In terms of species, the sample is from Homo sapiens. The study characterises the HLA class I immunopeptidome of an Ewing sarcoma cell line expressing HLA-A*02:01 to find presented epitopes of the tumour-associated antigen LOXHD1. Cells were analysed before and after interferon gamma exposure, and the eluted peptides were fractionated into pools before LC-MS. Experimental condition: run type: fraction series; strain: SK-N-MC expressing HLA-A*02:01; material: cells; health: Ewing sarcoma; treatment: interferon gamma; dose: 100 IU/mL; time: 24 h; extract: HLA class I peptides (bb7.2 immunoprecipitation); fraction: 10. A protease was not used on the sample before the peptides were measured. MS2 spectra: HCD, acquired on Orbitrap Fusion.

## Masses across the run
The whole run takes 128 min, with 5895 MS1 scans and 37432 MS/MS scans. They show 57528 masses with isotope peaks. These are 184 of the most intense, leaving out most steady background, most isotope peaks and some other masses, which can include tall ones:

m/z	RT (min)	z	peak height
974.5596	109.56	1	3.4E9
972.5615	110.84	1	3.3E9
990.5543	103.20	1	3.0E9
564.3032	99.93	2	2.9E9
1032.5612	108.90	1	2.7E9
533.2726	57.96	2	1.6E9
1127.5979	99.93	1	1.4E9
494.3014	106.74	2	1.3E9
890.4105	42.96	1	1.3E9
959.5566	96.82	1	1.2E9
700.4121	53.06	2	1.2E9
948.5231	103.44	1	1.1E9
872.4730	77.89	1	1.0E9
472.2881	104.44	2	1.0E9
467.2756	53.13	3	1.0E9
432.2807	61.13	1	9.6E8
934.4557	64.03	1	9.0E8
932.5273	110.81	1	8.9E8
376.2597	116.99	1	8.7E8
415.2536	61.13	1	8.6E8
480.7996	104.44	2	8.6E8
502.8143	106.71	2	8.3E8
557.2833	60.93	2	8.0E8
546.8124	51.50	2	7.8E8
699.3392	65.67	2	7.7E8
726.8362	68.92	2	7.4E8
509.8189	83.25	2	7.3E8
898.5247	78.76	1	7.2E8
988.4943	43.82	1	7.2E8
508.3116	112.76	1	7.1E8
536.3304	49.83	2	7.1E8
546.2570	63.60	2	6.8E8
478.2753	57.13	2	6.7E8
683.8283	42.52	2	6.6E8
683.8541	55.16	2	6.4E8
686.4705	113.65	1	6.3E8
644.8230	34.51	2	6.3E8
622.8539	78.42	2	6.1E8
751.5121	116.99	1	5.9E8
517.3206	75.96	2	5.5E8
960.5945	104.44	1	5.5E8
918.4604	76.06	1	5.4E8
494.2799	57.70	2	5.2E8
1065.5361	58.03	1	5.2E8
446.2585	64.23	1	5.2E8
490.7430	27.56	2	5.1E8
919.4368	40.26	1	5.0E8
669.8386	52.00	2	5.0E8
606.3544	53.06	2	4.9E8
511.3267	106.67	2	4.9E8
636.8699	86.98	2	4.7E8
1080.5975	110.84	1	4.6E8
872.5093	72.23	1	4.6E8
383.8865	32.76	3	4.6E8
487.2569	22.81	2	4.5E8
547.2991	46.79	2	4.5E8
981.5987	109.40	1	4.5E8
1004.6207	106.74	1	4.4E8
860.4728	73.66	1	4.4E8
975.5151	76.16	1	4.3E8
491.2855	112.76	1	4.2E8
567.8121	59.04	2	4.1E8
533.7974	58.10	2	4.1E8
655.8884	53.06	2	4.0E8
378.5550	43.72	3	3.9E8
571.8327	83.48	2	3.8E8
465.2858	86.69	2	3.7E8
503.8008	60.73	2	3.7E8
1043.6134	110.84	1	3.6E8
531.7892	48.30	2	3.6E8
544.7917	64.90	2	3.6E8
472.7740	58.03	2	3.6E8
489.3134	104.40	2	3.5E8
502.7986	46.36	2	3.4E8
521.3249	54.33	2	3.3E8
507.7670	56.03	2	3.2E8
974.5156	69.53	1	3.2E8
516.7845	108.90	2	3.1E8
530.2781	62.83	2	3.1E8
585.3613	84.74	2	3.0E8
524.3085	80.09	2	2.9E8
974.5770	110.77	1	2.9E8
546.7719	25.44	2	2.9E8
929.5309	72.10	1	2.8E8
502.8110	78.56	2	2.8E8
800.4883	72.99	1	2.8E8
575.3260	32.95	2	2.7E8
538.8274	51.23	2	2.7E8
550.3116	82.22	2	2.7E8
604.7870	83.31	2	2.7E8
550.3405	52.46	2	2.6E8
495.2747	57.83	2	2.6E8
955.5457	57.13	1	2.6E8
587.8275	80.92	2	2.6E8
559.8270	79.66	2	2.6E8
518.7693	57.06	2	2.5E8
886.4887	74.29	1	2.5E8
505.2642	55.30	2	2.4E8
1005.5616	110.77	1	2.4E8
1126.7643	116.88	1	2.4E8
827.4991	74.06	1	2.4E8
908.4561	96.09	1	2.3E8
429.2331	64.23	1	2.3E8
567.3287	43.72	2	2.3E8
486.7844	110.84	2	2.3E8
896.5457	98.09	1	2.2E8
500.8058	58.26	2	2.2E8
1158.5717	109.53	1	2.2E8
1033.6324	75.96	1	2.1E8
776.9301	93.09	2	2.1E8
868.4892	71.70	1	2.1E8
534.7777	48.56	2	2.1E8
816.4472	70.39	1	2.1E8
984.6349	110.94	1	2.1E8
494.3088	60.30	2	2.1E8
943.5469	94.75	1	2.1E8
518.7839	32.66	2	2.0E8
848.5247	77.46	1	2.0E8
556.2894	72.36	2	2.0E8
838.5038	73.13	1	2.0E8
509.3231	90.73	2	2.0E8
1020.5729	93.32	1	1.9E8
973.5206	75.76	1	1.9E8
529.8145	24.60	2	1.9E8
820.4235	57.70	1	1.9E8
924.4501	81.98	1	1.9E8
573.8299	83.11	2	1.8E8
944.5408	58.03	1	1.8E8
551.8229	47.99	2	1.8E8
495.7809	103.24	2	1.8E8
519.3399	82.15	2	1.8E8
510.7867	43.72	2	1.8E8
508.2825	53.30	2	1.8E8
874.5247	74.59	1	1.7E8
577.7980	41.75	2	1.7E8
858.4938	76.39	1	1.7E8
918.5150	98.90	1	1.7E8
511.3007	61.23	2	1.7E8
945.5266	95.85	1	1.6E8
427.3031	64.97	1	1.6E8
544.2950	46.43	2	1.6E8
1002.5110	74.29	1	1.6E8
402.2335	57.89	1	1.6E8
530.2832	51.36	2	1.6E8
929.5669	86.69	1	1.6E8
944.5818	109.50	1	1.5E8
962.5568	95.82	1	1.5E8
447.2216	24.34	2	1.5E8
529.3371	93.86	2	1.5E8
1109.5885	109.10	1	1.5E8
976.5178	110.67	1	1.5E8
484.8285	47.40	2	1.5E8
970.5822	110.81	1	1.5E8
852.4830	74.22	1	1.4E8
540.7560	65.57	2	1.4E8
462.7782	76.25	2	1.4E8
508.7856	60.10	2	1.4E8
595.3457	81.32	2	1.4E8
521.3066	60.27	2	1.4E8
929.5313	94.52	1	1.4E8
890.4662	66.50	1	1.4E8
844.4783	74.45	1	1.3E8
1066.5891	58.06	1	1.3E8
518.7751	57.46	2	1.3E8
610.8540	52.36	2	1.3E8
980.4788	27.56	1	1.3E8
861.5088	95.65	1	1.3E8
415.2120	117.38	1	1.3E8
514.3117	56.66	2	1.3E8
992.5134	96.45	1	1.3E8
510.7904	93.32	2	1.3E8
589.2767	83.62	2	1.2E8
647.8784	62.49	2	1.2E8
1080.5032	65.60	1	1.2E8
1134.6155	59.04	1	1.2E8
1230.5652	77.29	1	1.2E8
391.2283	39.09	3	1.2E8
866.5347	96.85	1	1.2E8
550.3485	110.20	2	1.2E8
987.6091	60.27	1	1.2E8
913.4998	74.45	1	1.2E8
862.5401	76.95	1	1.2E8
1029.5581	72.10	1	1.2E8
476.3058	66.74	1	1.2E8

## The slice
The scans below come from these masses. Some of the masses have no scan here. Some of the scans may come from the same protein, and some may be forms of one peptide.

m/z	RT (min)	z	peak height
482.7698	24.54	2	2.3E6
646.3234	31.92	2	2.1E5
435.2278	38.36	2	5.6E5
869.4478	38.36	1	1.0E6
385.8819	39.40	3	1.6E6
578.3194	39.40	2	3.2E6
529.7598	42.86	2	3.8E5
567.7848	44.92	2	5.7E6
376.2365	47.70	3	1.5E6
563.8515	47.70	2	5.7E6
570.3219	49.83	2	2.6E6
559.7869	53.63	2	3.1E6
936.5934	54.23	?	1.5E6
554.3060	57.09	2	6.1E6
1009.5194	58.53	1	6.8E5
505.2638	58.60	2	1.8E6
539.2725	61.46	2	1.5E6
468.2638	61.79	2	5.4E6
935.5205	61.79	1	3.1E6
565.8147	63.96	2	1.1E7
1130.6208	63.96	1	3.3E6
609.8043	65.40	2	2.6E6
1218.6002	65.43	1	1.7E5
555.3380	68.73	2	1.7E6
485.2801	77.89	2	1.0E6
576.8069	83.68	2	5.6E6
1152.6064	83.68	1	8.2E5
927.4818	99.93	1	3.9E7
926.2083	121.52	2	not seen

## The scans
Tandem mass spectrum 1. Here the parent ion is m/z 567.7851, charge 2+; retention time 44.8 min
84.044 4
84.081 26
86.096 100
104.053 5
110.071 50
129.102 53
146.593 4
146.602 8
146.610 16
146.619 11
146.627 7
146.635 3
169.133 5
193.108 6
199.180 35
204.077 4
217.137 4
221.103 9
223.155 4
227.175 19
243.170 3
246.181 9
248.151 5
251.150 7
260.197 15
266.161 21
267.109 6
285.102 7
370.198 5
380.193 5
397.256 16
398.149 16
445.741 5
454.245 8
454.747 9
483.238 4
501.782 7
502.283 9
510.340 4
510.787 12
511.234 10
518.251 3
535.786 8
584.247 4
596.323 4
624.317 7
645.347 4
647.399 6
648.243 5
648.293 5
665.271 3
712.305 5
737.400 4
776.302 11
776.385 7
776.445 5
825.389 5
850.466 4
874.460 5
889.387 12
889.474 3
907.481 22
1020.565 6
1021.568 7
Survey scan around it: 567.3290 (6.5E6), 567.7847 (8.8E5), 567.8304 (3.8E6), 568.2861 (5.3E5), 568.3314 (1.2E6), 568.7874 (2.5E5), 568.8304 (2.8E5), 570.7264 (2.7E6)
Marked peaks:
246.181: y2 +KV
850.466: y7
285.102: b2 +HM[+15.9949]
267.109: b4(2+) +FT
648.243: b5 +D
776.302: b6 +Q
889.387: b7 +I
221.103: b2-CH4SO
584.247: b5-CH4SO
712.305: b6-CH4SO
825.389: b7-CH4SO
535.786: prec-CH4SO(2+)
84.044: imm Q-NH3
84.081: imm K-NH3
86.096: imm L/I
104.053: imm M
110.071: imm H
Sequence: HM[+15.9949]FTDQIKV
Certainty: 98%
From: MORC family CW-type zinc finger protein 3 (MORC3, Q14149)
Apparently also in the isolation window: ILMEHIHKL/2 at m/z 567.33, with b2 227.175, y2 260.197, y3 397.256, y4 510.340, b5 624.317, y5 647.399, b6 737.400, y6 776.445, b7 874.460, y7 907.481, y8 1020.565

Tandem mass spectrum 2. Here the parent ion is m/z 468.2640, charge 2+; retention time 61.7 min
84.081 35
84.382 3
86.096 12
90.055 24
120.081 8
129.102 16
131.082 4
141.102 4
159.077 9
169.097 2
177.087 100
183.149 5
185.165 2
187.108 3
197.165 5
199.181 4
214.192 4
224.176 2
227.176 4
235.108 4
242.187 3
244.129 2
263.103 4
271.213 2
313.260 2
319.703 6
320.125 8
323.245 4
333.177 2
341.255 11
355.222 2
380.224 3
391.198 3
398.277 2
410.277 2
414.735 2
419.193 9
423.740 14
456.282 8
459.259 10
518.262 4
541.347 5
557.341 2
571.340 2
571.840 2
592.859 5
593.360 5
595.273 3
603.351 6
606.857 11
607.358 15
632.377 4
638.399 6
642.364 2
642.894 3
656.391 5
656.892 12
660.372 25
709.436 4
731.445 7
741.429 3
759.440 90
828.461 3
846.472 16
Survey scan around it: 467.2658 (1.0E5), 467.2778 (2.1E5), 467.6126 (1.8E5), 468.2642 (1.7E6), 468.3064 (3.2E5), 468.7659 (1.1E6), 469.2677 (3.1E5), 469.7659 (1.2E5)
Marked peaks:
90.055: y1 +A
177.087: y2 +S
333.177: y4 +GV
595.273: y6 +DF
242.187: b2 +KL
341.255: b3 +V
456.282: b4 +D
603.351: b5 +F
660.372: b6 +G
759.440: b7 +V
380.224: b7(2+)
846.472: b8 +S
423.740: b8(2+)
159.077: y2-H2O
224.176: b2-H2O
323.245: b3-H2O
642.364: b6-H2O
741.429: b7-H2O
828.461: b8-H2O
414.735: b8-H2O(2+)
214.192: a2
313.260: a3
632.377: a6
731.445: a7
459.259: prec-H2O(2+)
169.097: internal VS-H2O
187.108: internal VS
235.108: internal DF-CO
244.129: internal GVS
263.103: internal DF
320.125: internal DFG
391.198: internal FGVS
419.193: internal VDFG
84.081: imm K-NH3
86.096: imm L/I
120.081: imm F
Sequence: KLVDFGVSA
Certainty: 99%
From: TRAF2 and NCK-interacting protein kinase (TNIK, Q9UKE5) (or a close relative)

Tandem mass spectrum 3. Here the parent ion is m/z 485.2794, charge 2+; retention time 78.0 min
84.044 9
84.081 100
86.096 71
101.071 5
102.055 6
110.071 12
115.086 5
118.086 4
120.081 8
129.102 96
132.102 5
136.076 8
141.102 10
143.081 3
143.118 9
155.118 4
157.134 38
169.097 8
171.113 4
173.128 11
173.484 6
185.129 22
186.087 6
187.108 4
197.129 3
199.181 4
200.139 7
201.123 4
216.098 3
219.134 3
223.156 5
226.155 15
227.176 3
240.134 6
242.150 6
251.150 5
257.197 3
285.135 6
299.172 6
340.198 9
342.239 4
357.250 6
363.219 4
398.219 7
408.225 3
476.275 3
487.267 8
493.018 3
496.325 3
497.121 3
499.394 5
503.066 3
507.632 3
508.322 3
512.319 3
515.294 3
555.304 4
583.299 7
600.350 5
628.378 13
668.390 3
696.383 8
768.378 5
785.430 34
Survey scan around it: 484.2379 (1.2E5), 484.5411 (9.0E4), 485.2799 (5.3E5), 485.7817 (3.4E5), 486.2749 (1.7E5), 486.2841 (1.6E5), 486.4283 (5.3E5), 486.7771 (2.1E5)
Marked peaks:
340.198: y3 +HIA
487.267: y4 +F
600.350: y5 +L
785.430: y7 +GQ
185.129: b2 +AL
242.150: b3 +G
157.134: a2
476.275: prec-H2O(2+)
299.172: internal LGQ
398.219: internal LFH
84.044: imm Q-NH3
86.096: imm L/I
101.071: imm Q
110.071: imm H
120.081: imm F
Sequence: ALGQLFHIA
Certainty: 99%
From: Zyxin (ZYX, Q15942)

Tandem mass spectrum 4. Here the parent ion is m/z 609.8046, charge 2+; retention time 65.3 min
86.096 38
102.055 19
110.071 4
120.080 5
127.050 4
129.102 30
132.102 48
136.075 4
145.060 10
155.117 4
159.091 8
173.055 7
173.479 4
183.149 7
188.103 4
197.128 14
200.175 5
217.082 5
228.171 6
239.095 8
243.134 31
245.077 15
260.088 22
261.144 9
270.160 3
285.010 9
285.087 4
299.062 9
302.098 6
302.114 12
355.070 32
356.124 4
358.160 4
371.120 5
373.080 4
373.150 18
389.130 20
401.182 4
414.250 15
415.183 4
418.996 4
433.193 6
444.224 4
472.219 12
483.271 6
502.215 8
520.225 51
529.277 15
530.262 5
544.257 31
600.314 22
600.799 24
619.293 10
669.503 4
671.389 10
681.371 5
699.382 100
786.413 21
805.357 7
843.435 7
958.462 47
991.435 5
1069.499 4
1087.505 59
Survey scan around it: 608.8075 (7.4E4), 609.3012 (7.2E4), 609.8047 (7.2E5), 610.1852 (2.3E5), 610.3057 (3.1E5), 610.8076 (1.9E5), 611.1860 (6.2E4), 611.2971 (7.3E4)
Marked peaks:
132.102: y1 +L
261.144: y2 +E
433.193: y4 +GD
520.225: y5 +S
619.293: y6 +V
805.357: y8 +DA
991.435: y9 +W
228.171: b2 +KV
414.250: b3 +W
529.277: b4 +D
600.314: b5 +A
699.382: b6 +V
786.413: b7 +S
843.435: b8 +G
958.462: b9 +D
1087.505: b10 +E
544.257: b10(2+)
243.134: y2-H2O
358.160: y3-H2O
415.183: y4-H2O
502.215: y5-H2O
681.371: b6-H2O
1069.499: b10-H2O
200.175: a2
671.389: a6
600.799: prec-H2O(2+)
127.050: internal SG-H2O
145.060: internal SG
173.055: internal GD
217.082: internal DE-CO
245.077: internal DE
260.088: internal SGD
302.098: internal GDE
302.114: internal WD
373.150: internal WDA
389.130: internal SGDE
401.182: internal VWD
472.219: internal VWDA
86.096: imm L/I
102.055: imm E
159.091: imm W
Sequence: KVWDAVSGDEL
Certainty: 99%
From: Serine-threonine kinase receptor-associated protein (STRAP, Q9Y3F4)

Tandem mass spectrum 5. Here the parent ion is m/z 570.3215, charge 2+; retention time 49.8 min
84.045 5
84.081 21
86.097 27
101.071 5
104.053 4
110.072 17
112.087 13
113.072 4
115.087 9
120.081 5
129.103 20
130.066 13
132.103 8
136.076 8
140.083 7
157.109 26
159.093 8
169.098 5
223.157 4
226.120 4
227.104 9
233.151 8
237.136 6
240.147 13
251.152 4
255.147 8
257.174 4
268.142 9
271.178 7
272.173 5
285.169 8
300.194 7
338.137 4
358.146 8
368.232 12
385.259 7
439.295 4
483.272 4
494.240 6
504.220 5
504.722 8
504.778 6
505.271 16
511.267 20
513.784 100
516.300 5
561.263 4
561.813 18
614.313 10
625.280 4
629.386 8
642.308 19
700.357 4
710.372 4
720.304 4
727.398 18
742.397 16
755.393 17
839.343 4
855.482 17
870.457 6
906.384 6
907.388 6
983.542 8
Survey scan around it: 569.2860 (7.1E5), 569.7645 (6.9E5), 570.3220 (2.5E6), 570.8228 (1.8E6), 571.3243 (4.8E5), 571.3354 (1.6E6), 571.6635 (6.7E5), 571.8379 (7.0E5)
Marked peaks:
132.103: y1 +I
385.259: y3 +PR
629.386: y5 +MI
855.482: y7 +PE
983.542: y8 +Q
285.169: b2 +RQ
511.267: b4 +PE
642.308: b5 +M
755.393: b6 +I
504.778: b8(2+) +PR
271.178: y2-NH3
368.232: y3-NH3
483.272: y8-H2O(2+)
268.142: b2-NH3
494.240: b4-NH3
625.280: b5-NH3
257.174: a2
614.313: a5
727.398: a6
561.813: prec-NH3(2+)
358.146: internal PEM
84.045: imm E-H2O
86.097: imm L/I
101.071: imm Q
104.053: imm M
112.087: imm R-NH3
Sequence: RQPEMIPRI
Certainty: 99%
From: MORC family CW-type zinc finger protein 3 (MORC3, Q14149)

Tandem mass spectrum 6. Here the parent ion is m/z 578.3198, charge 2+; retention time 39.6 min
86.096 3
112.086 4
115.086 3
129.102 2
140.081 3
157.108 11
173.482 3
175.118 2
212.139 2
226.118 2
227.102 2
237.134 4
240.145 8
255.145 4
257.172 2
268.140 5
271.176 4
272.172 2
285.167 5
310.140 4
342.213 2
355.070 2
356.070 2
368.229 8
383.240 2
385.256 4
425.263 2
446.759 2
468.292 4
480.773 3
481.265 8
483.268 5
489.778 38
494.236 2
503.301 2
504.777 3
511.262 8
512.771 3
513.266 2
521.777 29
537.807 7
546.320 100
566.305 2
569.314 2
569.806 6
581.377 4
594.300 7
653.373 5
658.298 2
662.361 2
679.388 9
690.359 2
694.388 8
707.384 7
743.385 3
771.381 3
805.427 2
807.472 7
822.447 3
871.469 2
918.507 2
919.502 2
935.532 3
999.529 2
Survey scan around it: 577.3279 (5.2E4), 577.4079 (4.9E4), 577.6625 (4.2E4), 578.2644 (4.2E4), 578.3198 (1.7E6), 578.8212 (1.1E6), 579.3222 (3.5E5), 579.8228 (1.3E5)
Against scan 5, the neutral mass is about 16.00 Da heavier. The peaks in common include scan 5's b2, b4 and y3. Shifted by that mass, divided by the ion's charge: scan 5's b5 to 658.298, b6 to 771.381, b8(2+) to 512.771, y7 to 871.469, y8 to 999.529.
Marked peaks:
385.256: y3 +PRI
871.469: y7
999.529: y8 +Q
285.167: b2 +RQ
511.262: b4 +PE
658.298: b5 +M[+15.9949]
771.381: b6 +I
512.771: b8(2+) +PR
271.176: y2-NH3
368.229: y3-NH3
581.377: y5-CH4SO
807.472: y7-CH4SO
935.532: y8-CH4SO
268.140: b2-NH3
494.236: b4-NH3
594.300: b5-CH4SO
707.384: b6-CH4SO
257.172: a2
483.268: a4
743.385: a6
546.320: prec-CH4SO(2+)
569.314: prec-H2O(2+)
569.806: prec-NH3(2+)
86.096: imm L/I
112.086: imm R-NH3
Sequence: RQPEM[+15.9949]IPRI
Certainty: 99%
From: MORC family CW-type zinc finger protein 3 (MORC3, Q14149)

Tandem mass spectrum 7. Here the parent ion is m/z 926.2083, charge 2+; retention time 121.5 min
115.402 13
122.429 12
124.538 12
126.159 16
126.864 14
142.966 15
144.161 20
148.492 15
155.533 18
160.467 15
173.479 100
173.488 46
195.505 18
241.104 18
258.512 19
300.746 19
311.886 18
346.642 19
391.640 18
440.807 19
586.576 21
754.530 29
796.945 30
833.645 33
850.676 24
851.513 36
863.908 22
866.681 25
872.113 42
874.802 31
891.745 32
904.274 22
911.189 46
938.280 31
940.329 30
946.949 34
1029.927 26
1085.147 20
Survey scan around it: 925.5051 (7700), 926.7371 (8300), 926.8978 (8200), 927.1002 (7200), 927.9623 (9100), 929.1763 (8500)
Marked peaks: none made
Sequence: not identified

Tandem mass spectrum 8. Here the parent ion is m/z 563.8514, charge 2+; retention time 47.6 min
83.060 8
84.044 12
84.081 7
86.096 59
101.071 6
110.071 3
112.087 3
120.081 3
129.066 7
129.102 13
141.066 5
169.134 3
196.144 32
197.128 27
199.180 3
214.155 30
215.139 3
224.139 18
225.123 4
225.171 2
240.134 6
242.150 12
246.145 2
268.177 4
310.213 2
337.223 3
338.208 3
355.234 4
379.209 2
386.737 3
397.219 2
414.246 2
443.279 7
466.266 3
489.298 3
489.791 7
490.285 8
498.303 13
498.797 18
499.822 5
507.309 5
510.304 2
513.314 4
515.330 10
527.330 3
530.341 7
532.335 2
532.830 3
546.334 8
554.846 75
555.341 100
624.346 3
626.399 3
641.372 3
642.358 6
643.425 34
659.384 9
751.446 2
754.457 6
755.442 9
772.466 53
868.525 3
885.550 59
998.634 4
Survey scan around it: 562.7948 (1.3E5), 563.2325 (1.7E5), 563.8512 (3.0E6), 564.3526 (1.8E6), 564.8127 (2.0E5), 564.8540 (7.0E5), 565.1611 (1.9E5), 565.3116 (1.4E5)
Marked peaks:
246.145: y2 +NL
515.330: y4 +RL
643.425: y5 +K
772.466: y6 +E
386.737: y6(2+)
885.550: y7 +I
443.279: y7(2+)
998.634: y8 +L
499.822: y8(2+)
242.150: b2 +QL
355.234: b3 +I
498.303: b8(2+)
626.399: y5-NH3
754.457: y6-H2O
755.442: y6-NH3
868.525: y7-NH3
224.139: b2-H2O
225.123: b2-NH3
337.223: b3-H2O
338.208: b3-NH3
466.266: b4-H2O
751.446: b6-NH3
489.298: b8-H2O(2+)
489.791: b8-NH3(2+)
101.071: a1
214.155: a2
554.846: prec-H2O(2+)
555.341: prec-NH3(2+)
414.246: internal EKR
527.330: internal IEKR
84.044: imm E-H2O
84.081: imm K-NH3
86.096: imm L/I
112.087: imm R-NH3
Sequence: QLIEKRLNL
Certainty: 99%
From: Exportin-1 (XPO1, O14980)

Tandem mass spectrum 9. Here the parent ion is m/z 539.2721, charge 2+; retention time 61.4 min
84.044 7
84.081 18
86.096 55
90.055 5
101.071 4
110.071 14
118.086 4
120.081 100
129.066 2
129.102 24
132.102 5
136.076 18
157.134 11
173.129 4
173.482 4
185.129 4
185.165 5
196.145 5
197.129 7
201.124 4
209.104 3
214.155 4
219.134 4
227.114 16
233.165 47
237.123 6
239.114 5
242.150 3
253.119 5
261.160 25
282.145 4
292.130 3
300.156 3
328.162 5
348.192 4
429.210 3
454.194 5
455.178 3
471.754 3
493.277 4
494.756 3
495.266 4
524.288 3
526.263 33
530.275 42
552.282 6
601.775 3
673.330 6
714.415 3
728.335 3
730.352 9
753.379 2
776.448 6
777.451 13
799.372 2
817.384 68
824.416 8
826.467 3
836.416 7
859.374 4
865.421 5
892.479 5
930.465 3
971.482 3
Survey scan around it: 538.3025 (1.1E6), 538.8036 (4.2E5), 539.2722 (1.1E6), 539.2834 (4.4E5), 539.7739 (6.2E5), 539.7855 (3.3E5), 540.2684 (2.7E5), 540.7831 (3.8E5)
Marked peaks:
90.055: y1 +A
227.114: y2 +H
328.162: y3 +T
429.210: y4 +T
526.263: y5 +P
673.330: y6 +F
730.352: y7 +G
817.384: y8 +S
930.465: y9 +L
261.160: b2 +FL
348.192: b3 +S
552.282: b5 +GF
209.104: y2-H2O
799.372: y8-H2O
233.165: a2
524.288: a5
173.129: internal LS-CO
201.124: internal LS
239.114: internal TH
282.145: internal PTT-H2O
292.130: internal SGF
300.156: internal PTT
86.096: imm L/I
110.071: imm H
120.081: imm F
Sequence: FLSGFPTTHA
Certainty: 99%
From: Collagen alpha-3(VI) chain (COL6A3, P12111)

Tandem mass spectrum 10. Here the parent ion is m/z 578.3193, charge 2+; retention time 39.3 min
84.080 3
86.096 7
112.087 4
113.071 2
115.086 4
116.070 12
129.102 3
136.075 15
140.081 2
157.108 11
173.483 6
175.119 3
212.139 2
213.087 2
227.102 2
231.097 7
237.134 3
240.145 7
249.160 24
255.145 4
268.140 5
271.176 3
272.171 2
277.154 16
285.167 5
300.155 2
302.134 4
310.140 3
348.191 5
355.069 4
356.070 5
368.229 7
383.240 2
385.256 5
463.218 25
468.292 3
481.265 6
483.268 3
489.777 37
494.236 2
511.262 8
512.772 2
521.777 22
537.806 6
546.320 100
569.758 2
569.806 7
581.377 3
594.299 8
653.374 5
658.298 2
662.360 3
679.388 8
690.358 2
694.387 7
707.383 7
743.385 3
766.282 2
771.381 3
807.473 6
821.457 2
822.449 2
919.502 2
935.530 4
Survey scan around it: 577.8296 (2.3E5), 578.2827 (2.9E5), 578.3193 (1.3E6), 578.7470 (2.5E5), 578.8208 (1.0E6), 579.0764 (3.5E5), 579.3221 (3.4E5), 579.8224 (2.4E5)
The same precursor as scan 6 and at about the same time. The peaks in common include scan 6's b2, b4, b5, b6, b8(2+) and y3.
Marked peaks:
385.256: y3 +PRI
285.167: b2 +RQ
511.262: b4 +PE
658.298: b5 +M[+15.9949]
771.381: b6 +I
512.772: b8(2+) +PR
271.176: y2-NH3
368.229: y3-NH3
581.377: y5-CH4SO
807.473: y7-CH4SO
935.530: y8-CH4SO
268.140: b2-NH3
494.236: b4-NH3
594.299: b5-CH4SO
707.383: b6-CH4SO
483.268: a4
743.385: a6
546.320: prec-CH4SO(2+)
569.806: prec-NH3(2+)
86.096: imm L/I
112.087: imm R-NH3
Sequence: RQPEM[+15.9949]IPRI
Certainty: 90%
From: MORC family CW-type zinc finger protein 3 (MORC3, Q14149)

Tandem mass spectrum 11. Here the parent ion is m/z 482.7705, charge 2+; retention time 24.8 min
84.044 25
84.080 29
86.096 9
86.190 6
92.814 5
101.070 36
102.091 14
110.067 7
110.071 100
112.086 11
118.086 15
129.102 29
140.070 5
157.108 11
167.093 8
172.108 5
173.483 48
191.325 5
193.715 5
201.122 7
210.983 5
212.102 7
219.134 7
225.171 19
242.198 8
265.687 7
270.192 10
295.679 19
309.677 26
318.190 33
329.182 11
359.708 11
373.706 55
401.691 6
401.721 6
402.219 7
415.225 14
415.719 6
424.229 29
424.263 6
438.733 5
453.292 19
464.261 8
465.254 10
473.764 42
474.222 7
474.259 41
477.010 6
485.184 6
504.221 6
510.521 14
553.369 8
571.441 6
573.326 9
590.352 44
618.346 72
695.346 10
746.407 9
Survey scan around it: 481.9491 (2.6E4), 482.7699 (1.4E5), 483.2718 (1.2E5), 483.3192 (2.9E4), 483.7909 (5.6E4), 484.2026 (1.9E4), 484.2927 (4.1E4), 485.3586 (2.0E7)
Marked peaks:
118.086: y1 +V
219.134: y2 +T
695.346: y7
270.192: b2 +RL
424.263: b4 +PG
618.346: b6 +GH
309.677: b6(2+)
746.407: b7 +Q
373.706: b7(2+)
424.229: b8(2+) +T
201.122: y2-H2O
329.182: y3-H2O
464.261: b5-NH3
415.225: b8-H2O(2+)
415.719: b8-NH3(2+)
242.198: a2
590.352: a6
473.764: prec-H2O(2+)
474.259: prec-NH3(2+)
212.102: internal PGG
84.044: imm Q-NH3
86.096: imm L/I
101.070: imm Q
110.071: imm H
112.086: imm R-NH3
Sequence: RLPGGHQTV
Certainty: 99%
From: ATP-dependent RNA helicase DDX54 (DDX54, Q8TDD1)

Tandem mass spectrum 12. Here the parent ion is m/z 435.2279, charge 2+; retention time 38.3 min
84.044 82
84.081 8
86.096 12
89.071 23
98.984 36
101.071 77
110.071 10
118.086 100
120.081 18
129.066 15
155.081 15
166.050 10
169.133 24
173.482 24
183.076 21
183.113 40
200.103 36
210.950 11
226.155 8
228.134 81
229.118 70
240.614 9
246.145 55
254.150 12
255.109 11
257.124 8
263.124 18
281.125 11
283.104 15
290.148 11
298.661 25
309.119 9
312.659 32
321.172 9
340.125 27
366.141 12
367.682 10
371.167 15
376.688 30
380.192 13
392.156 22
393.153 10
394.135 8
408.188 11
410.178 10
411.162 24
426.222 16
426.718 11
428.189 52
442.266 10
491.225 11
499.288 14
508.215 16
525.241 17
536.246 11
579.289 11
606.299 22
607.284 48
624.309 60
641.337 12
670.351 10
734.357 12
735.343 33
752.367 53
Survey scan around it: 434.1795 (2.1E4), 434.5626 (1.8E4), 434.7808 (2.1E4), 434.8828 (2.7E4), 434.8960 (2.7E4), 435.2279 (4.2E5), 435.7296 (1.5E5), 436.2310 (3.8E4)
Marked peaks:
118.086: y1 +V
246.145: y2 +Q
442.266: y4 +PV
499.288: y5 +G
670.351: y7 +GN
200.103: b2 +AQ
257.124: b3 +G
371.167: b4 +N
428.189: b5 +G
525.241: b6 +P
624.309: b7 +V
752.367: b8 +Q
228.134: y2-H2O
229.118: y2-NH3
183.076: b2-NH3
410.178: b5-H2O
411.162: b5-NH3
508.215: b6-NH3
606.299: b7-H2O
607.284: b7-NH3
734.357: b8-H2O
735.343: b8-NH3
426.222: prec-H2O(2+)
426.718: prec-NH3(2+)
155.081: internal GP
254.150: internal GPV
84.044: imm Q-NH3
101.071: imm Q
Sequence: AQGNGPVQV
Certainty: 95%
From: Nuclear respiratory factor 1 (NRF1, Q16656)

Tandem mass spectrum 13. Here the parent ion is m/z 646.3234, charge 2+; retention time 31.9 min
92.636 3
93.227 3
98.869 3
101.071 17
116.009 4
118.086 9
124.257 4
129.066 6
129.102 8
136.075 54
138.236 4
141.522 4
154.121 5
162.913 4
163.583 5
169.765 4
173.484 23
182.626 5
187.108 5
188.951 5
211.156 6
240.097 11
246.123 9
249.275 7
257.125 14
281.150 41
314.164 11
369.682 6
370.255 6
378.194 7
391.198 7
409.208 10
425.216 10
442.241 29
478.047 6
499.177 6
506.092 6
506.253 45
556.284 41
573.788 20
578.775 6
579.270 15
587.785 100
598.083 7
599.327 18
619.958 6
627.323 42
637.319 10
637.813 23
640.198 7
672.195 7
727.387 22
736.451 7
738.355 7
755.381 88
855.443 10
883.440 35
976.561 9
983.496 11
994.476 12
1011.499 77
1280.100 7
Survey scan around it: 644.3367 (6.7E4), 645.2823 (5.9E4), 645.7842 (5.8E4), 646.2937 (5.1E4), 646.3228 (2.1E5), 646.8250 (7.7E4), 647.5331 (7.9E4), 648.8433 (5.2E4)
Marked peaks:
118.086: y1 +V
281.150: y2 +Y
409.208: y3 +Q
442.241: b4
556.284: b5 +N
627.323: b6 +A
314.164: b6(2+)
755.381: b7 +Q
378.194: b7(2+)
883.440: b8 +Q
1011.499: b9 +Q
506.253: b9(2+)
587.785: b10(2+) +Y
391.198: y3-H2O
425.216: b4-NH3
738.355: b7-NH3
369.682: b7-NH3(2+)
994.476: b9-NH3
578.775: b10-H2O(2+)
579.270: b10-NH3(2+)
599.327: a6
727.387: a7
855.443: a8
637.319: prec-H2O(2+)
637.813: prec-NH3(2+)
257.125: internal QQ
101.071: imm Q
136.075: imm Y
Sequence: RVADNAQQQYV
Certainty: 99%
From: ATP-dependent RNA helicase DDX54 (DDX54, Q8TDD1)

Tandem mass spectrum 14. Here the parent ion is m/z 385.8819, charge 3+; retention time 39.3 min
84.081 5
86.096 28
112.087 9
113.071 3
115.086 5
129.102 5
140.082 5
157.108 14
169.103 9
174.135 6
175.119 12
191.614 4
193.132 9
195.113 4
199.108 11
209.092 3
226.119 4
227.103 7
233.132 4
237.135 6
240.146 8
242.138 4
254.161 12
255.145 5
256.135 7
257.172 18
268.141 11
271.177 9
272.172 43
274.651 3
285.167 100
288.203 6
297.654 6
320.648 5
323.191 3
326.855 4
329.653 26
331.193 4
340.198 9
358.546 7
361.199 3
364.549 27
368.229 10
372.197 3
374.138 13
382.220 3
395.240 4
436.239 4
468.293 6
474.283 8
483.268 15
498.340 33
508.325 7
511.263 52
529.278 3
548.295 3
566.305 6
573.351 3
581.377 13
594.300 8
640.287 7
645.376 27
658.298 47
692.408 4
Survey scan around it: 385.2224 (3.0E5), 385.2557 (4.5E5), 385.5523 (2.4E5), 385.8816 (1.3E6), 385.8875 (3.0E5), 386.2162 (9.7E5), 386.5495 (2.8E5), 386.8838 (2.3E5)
The same neutral mass as scan 10, in a different charge state and at about the same time. Shared peaks include scan 10's b2, b4 and b5.
Marked peaks:
288.203: y2 +RI
193.132: y3(2+) +P
498.340: y4 +I
645.376: y5 +M[+15.9949]
323.191: y5(2+)
436.239: y7(2+) +PE
285.167: b2 +RQ
382.220: b3 +P
191.614: b3(2+)
511.263: b4 +E
256.135: b4(2+)
658.298: b5 +M[+15.9949]
329.653: b5(2+)
271.177: y2-NH3
368.229: y3-NH3
581.377: y5-CH4SO
268.141: b2-NH3
594.300: b5-CH4SO
640.287: b5-H2O
320.648: b5-H2O(2+)
257.172: a2
483.268: a4
364.549: prec-CH4SO(3+)
199.108: internal PE-CO
209.092: internal PE-H2O
226.119: internal QP
227.103: internal PE
254.161: internal PR
374.138: internal PEM[+15.9949]
86.096: imm L/I
112.087: imm R-NH3
Sequence: RQPEM[+15.9949]IPRI
Certainty: 99%
From: MORC family CW-type zinc finger protein 3 (MORC3, Q14149)

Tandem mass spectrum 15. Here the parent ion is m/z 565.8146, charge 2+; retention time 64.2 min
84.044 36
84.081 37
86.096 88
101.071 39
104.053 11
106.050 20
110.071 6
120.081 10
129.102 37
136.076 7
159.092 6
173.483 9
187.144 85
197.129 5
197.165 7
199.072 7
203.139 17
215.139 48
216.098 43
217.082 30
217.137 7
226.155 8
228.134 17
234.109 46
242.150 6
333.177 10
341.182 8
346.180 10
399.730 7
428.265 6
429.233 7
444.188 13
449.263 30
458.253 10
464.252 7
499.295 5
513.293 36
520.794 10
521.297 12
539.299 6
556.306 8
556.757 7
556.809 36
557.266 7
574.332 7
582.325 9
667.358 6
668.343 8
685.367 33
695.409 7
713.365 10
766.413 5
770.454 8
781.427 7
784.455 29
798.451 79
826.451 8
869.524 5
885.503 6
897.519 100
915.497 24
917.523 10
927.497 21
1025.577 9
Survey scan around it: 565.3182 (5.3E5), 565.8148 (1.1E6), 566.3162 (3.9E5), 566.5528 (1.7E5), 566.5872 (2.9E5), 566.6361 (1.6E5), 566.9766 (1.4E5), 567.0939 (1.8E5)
Marked peaks:
106.050: y1 +S
234.109: y2 +Q
333.177: y3 +V
428.265: b3 +KLW
685.367: b5 +EQ
798.451: b6 +I
399.730: b6(2+)
897.519: b7 +V
449.263: b7(2+)
1025.577: b8 +Q
513.293: b8(2+)
216.098: y2-H2O
217.082: y2-NH3
429.233: y4-NH3
556.306: y5-H2O
539.299: b4-H2O
667.358: b5-H2O
668.343: b5-NH3
781.427: b6-NH3
770.454: a6
869.524: a7
556.809: prec-H2O(2+)
228.134: internal VQ
242.150: internal QI
444.188: internal WEQ
84.044: imm E-H2O
84.081: imm K-NH3
86.096: imm L/I
101.071: imm Q
159.092: imm W
Sequence: KLWEQIVQS
Certainty: 99%
From: F-box only protein 36 (FBXO36, Q8NEA4)

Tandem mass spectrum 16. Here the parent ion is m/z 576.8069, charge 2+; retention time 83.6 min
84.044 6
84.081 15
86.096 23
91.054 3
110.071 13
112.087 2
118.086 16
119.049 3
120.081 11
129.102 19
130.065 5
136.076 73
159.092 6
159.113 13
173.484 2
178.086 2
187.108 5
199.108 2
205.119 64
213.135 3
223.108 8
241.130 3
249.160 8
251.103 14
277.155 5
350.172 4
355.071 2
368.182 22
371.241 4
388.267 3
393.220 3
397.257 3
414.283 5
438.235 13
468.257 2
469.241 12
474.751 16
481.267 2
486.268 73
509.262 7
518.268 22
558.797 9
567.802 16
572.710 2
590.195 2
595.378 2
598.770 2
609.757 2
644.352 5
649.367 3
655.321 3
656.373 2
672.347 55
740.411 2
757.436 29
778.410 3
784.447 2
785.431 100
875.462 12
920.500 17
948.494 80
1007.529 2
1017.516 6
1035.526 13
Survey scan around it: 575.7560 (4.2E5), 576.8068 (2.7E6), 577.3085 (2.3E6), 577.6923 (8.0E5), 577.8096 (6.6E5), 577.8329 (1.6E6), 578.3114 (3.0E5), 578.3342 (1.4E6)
Marked peaks:
118.086: y1 +V
205.119: y2 +S
368.182: y3 +Y
481.267: y4 +I
371.241: b3 +RTL
486.268: b4 +D
672.347: b5 +W
785.431: b6 +I
393.220: b6(2+)
948.494: b7 +Y
474.751: b7(2+)
1035.526: b8 +S
518.268: b8(2+)
187.108: y2-H2O
350.172: y3-H2O
241.130: b2-NH3
468.257: b4-H2O
469.241: b4-NH3
655.321: b5-NH3
1017.516: b8-H2O
509.262: b8-H2O(2+)
644.352: a5
757.436: a6
920.500: a7
1007.529: a8
567.802: prec-H2O(2+)
223.108: internal YS-CO
249.160: internal IY-CO
251.103: internal YS
277.155: internal IY
86.096: imm L/I
112.087: imm R-NH3
136.076: imm Y
159.092: imm W
Sequence: RTLDWIYSV
Certainty: 99%
From: Small integral membrane protein 27 (SMIM27, A0A1B0GUW7)

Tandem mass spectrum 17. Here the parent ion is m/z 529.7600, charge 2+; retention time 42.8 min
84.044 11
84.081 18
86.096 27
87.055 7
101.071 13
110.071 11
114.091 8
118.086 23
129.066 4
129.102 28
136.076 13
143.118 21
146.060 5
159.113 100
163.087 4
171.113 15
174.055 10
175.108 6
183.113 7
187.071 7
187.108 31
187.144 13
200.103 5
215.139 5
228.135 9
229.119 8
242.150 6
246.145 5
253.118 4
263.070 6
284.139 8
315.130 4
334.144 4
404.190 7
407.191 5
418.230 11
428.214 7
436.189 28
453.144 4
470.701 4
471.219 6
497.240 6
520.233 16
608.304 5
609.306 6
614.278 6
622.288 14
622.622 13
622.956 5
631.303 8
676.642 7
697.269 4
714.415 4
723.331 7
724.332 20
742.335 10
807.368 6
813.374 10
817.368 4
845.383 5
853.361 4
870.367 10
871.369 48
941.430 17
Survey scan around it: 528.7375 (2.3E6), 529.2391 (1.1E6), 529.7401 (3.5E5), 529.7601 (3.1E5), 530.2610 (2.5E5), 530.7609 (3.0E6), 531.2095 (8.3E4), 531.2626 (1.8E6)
Marked peaks:
118.086: y1 +V
246.145: y2 +Q
631.303: y6
817.368: y8 +GE
171.113: b2 +GL
242.150: b3 +A
428.214: b5 +GE
614.278: b7 +GE
742.335: b8 +Q
813.374: b9 +A
941.430: b10 +Q
228.135: y2-H2O
229.119: y2-NH3
724.332: b8-H2O
143.118: a2
315.130: internal GEQ
84.044: imm E-H2O
86.096: imm L/I
101.071: imm Q
Sequence: GLAGEGEQAQV
Certainty: 99%
From: Transcription factor E4F1 (E4F1, Q66K89)

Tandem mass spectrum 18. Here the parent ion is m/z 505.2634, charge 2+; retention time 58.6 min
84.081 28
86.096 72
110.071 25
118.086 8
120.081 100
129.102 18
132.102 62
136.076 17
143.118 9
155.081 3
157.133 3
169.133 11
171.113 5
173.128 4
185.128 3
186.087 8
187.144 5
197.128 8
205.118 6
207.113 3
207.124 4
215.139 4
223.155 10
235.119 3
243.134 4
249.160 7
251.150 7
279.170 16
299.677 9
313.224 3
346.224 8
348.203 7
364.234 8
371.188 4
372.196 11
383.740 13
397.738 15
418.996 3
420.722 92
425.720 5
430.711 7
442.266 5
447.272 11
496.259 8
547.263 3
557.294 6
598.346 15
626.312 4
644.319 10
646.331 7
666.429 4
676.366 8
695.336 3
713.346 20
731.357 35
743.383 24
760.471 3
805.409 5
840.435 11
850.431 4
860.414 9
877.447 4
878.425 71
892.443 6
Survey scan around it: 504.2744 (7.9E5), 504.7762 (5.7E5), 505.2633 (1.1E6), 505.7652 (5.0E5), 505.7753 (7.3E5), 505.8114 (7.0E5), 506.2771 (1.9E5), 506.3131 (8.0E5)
Marked peaks:
132.102: y1 +L
279.170: y2 +F
313.224: b3 +KAL
442.266: b4 +E
557.294: b5 +D
644.319: b6 +S
731.357: b7 +S
878.425: b8 +F
626.312: b6-H2O
713.346: b7-H2O
860.414: b8-H2O
430.711: b8-H2O(2+)
850.431: a8
496.259: prec-H2O(2+)
157.133: internal AL-CO
185.128: internal AL
215.139: internal LE-CO
243.134: internal LE
84.081: imm K-NH3
86.096: imm L/I
120.081: imm F
Sequence: KALEDSSFL
Certainty: 99%
From: LIM domain only protein 7 (LMO7, Q8WWI1)

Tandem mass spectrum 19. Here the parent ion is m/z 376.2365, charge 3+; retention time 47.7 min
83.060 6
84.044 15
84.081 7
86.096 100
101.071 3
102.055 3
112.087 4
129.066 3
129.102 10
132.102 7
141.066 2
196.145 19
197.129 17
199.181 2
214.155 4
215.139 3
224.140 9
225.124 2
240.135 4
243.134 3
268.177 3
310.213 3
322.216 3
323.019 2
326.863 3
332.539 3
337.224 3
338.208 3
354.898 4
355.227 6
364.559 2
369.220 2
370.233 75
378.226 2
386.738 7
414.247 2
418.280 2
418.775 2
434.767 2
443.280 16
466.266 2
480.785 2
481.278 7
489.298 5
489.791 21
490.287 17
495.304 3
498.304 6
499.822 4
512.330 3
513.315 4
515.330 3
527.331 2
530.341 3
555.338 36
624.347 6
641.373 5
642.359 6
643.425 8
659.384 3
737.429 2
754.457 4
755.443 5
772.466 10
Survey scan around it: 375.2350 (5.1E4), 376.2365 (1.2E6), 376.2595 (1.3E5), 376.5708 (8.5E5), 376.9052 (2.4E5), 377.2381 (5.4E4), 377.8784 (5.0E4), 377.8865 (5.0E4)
Same neutral mass as scan 8, in a different charge state and at about the same time. Recurring here: that scan's b8(2+), y4, y5, y6, y6(2+), y7(2+) and y8(2+).
Marked peaks:
132.102: y1 +L
515.330: y4 +RLN
643.425: y5 +K
322.216: y5(2+)
772.466: y6 +E
386.738: y6(2+)
443.280: y7(2+) +I
499.822: y8(2+) +L
498.304: b8(2+)
754.457: y6-H2O
755.443: y6-NH3
378.226: y6-NH3(2+)
434.767: y7-NH3(2+)
224.140: b2-H2O
225.124: b2-NH3
337.224: b3-H2O
338.208: b3-NH3
466.266: b4-H2O
489.298: b8-H2O(2+)
489.791: b8-NH3(2+)
101.071: a1
214.155: a2
370.233: prec-H2O(3+)
215.139: internal IE-CO
243.134: internal IE
414.247: internal EKR
512.330: internal KRLN
527.331: internal IEKR
84.044: imm E-H2O
84.081: imm K-NH3
86.096: imm L/I
102.055: imm E
112.087: imm R-NH3
Sequence: QLIEKRLNL
Certainty: 99%
From: Exportin-1 (XPO1, O14980)

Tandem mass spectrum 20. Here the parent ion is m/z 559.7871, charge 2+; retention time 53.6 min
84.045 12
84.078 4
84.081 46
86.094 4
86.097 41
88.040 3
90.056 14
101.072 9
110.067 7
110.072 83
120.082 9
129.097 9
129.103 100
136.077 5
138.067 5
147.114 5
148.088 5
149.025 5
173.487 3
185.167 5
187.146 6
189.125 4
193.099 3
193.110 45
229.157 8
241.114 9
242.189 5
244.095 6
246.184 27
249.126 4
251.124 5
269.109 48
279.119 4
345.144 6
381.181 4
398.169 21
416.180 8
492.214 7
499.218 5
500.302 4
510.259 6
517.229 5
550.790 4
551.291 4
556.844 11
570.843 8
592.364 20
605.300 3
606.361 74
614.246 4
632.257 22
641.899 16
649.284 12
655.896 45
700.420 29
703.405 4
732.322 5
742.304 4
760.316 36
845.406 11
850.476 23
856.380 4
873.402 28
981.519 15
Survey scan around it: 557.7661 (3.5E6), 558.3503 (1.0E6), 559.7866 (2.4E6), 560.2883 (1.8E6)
Compared with scan 1, the neutral mass is about 16.00 Da lighter. The peaks in common include that scan's y2 and y7. Shifted by that mass: that scan's b2 to 269.109, b5 to 632.257, b6 to 760.316, b7 to 873.402.
Marked peaks:
246.184: y2 +KV
703.405: y6
850.476: y7 +F
981.519: y8 +M
269.109: b2 +HM
416.180: b3 +F
517.229: b4 +T
632.257: b5 +D
760.316: b6 +Q
873.402: b7 +I
229.157: y2-NH3
398.169: b3-H2O
499.218: b4-H2O
614.246: b5-H2O
742.304: b6-H2O
856.380: b7-NH3
241.114: a2
732.322: a6
845.406: a7
550.790: prec-H2O(2+)
242.189: internal IK
244.095: internal DQ
249.126: internal FT
251.124: internal MF-CO
279.119: internal MF
345.144: internal TDQ
492.214: internal FTDQ
84.045: imm Q-NH3
84.081: imm K-NH3
86.097: imm L/I
88.040: imm D
101.072: imm Q
110.072: imm H
120.082: imm F
551.291: prec-H2O(2+) 13C
Sequence: HMFTDQIKV
Certainty: 99%
From: MORC family CW-type zinc finger protein 3 (MORC3, Q14149)

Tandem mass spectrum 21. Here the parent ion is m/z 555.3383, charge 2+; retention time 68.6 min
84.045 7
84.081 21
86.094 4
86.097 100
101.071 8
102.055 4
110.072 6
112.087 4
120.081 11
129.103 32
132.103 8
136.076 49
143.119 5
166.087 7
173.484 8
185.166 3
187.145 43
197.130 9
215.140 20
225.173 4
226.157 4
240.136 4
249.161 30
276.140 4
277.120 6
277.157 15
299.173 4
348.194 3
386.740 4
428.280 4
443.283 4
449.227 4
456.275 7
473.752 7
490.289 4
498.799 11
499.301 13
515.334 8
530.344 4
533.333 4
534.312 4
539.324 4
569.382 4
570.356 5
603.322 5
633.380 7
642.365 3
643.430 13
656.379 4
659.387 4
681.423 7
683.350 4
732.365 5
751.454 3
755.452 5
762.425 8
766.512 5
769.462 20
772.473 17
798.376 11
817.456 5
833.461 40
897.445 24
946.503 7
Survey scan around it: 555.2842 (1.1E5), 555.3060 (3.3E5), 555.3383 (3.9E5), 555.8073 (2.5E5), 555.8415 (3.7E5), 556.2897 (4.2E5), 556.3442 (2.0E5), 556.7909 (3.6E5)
Relative to scan 19, the neutral mass is about 17.03 Da lighter. Recurring here: scan 19's y1, y4, y5, y6, y6(2+) and y7(2+).
Marked peaks:
132.103: y1 +L
515.334: y4 +RLN
643.430: y5 +K
772.473: y6 +E
386.740: y6(2+)
443.283: y7(2+) +I
751.454: b6
755.452: y6-NH3
84.045: a1
197.130: a2
84.081: imm K-NH3
86.097: imm L/I
101.071: imm Q
102.055: imm E
112.087: imm R-NH3
Sequence: [-17.0265]-QLIEKRLNL
Certainty: 99%
From: Exportin-1 (XPO1, O14980)
Apparently also in the isolation window: TLVDM[+15.9949]KIEF/2 at m/z 556.29, with y1 166.087, b2 215.140, y5 683.350, y6 798.376, b7 817.456, y7 897.445, b8 946.503

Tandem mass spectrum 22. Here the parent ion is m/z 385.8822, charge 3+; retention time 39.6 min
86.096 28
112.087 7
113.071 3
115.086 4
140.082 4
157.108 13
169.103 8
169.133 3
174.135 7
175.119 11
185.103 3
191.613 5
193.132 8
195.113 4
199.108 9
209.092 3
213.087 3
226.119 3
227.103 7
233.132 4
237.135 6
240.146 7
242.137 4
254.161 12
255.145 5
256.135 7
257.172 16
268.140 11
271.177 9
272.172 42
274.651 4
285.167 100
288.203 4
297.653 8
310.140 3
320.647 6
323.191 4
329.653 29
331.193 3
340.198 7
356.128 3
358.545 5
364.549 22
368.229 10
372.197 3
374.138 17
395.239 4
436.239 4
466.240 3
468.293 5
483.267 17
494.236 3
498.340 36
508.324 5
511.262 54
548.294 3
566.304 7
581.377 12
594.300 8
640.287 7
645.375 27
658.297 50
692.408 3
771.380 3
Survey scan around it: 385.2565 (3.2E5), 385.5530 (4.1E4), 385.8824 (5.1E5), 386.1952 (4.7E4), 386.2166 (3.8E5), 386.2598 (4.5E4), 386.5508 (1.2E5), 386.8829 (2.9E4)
Same neutral mass as scan 6, at another charge and at about the same time. Shared peaks include scan 6's b2, b4, b5 and b6.
Marked peaks:
288.203: y2 +RI
193.132: y3(2+) +P
498.340: y4 +I
645.375: y5 +M[+15.9949]
323.191: y5(2+)
436.239: y7(2+) +PE
285.167: b2 +RQ
191.613: b3(2+) +P
511.262: b4 +E
256.135: b4(2+)
658.297: b5 +M[+15.9949]
329.653: b5(2+)
771.380: b6 +I
271.177: y2-NH3
368.229: y3-NH3
581.377: y5-CH4SO
268.140: b2-NH3
494.236: b4-NH3
594.300: b5-CH4SO
640.287: b5-H2O
320.647: b5-H2O(2+)
257.172: a2
483.267: a4
364.549: prec-CH4SO(3+)
199.108: internal PE-CO
209.092: internal PE-H2O
226.119: internal QP
227.103: internal PE
254.161: internal PR
356.128: internal PEM[+15.9949]-H2O
374.138: internal PEM[+15.9949]
86.096: imm L/I
112.087: imm R-NH3
Sequence: RQPEM[+15.9949]IPRI
Certainty: 99%
From: MORC family CW-type zinc finger protein 3 (MORC3, Q14149)

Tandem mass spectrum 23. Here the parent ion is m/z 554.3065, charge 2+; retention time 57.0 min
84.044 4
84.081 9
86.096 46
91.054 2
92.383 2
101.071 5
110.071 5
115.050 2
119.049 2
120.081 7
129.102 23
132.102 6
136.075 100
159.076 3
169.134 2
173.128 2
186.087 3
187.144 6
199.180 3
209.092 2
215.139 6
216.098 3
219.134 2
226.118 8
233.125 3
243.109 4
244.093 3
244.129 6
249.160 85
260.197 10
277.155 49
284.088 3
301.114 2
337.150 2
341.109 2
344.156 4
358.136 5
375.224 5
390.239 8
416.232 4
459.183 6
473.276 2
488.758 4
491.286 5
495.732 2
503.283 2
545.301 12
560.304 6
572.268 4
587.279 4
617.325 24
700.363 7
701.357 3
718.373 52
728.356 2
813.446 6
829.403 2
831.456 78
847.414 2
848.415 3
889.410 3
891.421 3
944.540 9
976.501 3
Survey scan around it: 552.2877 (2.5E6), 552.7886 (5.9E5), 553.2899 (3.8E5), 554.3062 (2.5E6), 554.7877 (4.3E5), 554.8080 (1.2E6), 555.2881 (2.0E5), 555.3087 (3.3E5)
Marked peaks:
132.102: y1 +L
260.197: y2 +K
375.224: y3 +D
503.283: y4 +Q
560.304: y5 +G
617.325: y6 +G
718.373: y7 +T
831.456: y8 +L
416.232: y8(2+)
944.540: y9 +L
277.155: b2 +YL
390.239: b3 +L
491.286: b4 +T
848.415: b8
976.501: b9 +K
488.758: b9(2+)
700.363: y7-H2O
813.446: y8-H2O
473.276: b4-H2O
249.160: a2
545.301: prec-H2O(2+)
115.050: internal GG
159.076: internal TG
186.087: internal GQ
187.144: internal LT-CO
215.139: internal LT
216.098: internal TGG
243.109: internal GGQ
244.093: internal QD
244.129: internal DK
301.114: internal GQD
344.156: internal TGGQ
358.136: internal GGQD
84.044: imm Q-NH3
84.081: imm K-NH3
86.096: imm L/I
101.071: imm Q
136.075: imm Y
Sequence: YLLTGGQDKL
Certainty: 99%
From: Serine-threonine kinase receptor-associated protein (STRAP, Q9Y3F4)

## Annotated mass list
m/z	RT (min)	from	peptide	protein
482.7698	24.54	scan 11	RLPGGHQTV	DDX54
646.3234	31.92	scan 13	RVADNAQQQYV	DDX54
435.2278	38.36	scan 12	AQGNGPVQV	NRF1
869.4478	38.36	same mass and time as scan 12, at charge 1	AQGNGPVQV	NRF1
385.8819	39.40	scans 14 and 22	RQPEM[+15.9949]IPRI	MORC3
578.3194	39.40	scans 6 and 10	RQPEM[+15.9949]IPRI	MORC3
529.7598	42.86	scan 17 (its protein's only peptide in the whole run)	GLAGEGEQAQV	E4F1 (rests on one peptide)
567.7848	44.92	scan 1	HM[+15.9949]FTDQIKV	MORC3
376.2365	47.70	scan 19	QLIEKRLNL	XPO1
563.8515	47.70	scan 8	QLIEKRLNL	XPO1
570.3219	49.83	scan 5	RQPEMIPRI	MORC3
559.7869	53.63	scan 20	HMFTDQIKV	MORC3
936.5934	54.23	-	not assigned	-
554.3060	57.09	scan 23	YLLTGGQDKL	STRAP
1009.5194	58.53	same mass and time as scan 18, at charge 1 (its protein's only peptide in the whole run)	KALEDSSFL	LMO7 (rests on one peptide)
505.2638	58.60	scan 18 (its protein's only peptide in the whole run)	KALEDSSFL	LMO7 (rests on one peptide)
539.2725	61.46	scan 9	FLSGFPTTHA	COL6A3
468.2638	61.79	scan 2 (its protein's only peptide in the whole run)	KLVDFGVSA	TNIK (or a close relative) (rests on one peptide)
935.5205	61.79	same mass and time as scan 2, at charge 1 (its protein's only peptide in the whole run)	KLVDFGVSA	TNIK (or a close relative) (rests on one peptide)
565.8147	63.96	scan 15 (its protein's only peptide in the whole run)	KLWEQIVQS	FBXO36 (rests on one peptide)
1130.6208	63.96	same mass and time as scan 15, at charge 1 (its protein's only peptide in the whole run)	KLWEQIVQS	FBXO36 (rests on one peptide)
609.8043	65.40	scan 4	KVWDAVSGDEL	STRAP
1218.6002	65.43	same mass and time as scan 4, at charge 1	KVWDAVSGDEL	STRAP
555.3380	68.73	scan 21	[-17.0265]-QLIEKRLNL	XPO1
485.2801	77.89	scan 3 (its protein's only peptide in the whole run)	ALGQLFHIA	ZYX (rests on one peptide)
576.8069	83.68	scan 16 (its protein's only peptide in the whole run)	RTLDWIYSV	SMIM27 (rests on one peptide)
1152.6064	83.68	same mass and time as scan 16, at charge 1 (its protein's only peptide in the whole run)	RTLDWIYSV	SMIM27 (rests on one peptide)
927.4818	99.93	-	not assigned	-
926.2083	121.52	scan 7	not assigned	-

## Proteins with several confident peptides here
- Scans 1, 5, 6, 10, 14, 20 and 22: 2 peptides of MORC family CW-type zinc finger protein 3 (MORC3, Q14149). These scans cover residues 477-485 and 718-726 of its 939 residues.
- Scans 4 and 23: 2 peptides of Serine-threonine kinase receptor-associated protein (STRAP, Q9Y3F4). These scans cover residues 84-94 and 114-123 of its 350 residues.
- Scans 11 and 13: 2 peptides of ATP-dependent RNA helicase DDX54 (DDX54, Q8TDD1). These scans cover residues 267-275 and 510-520 of its 881 residues.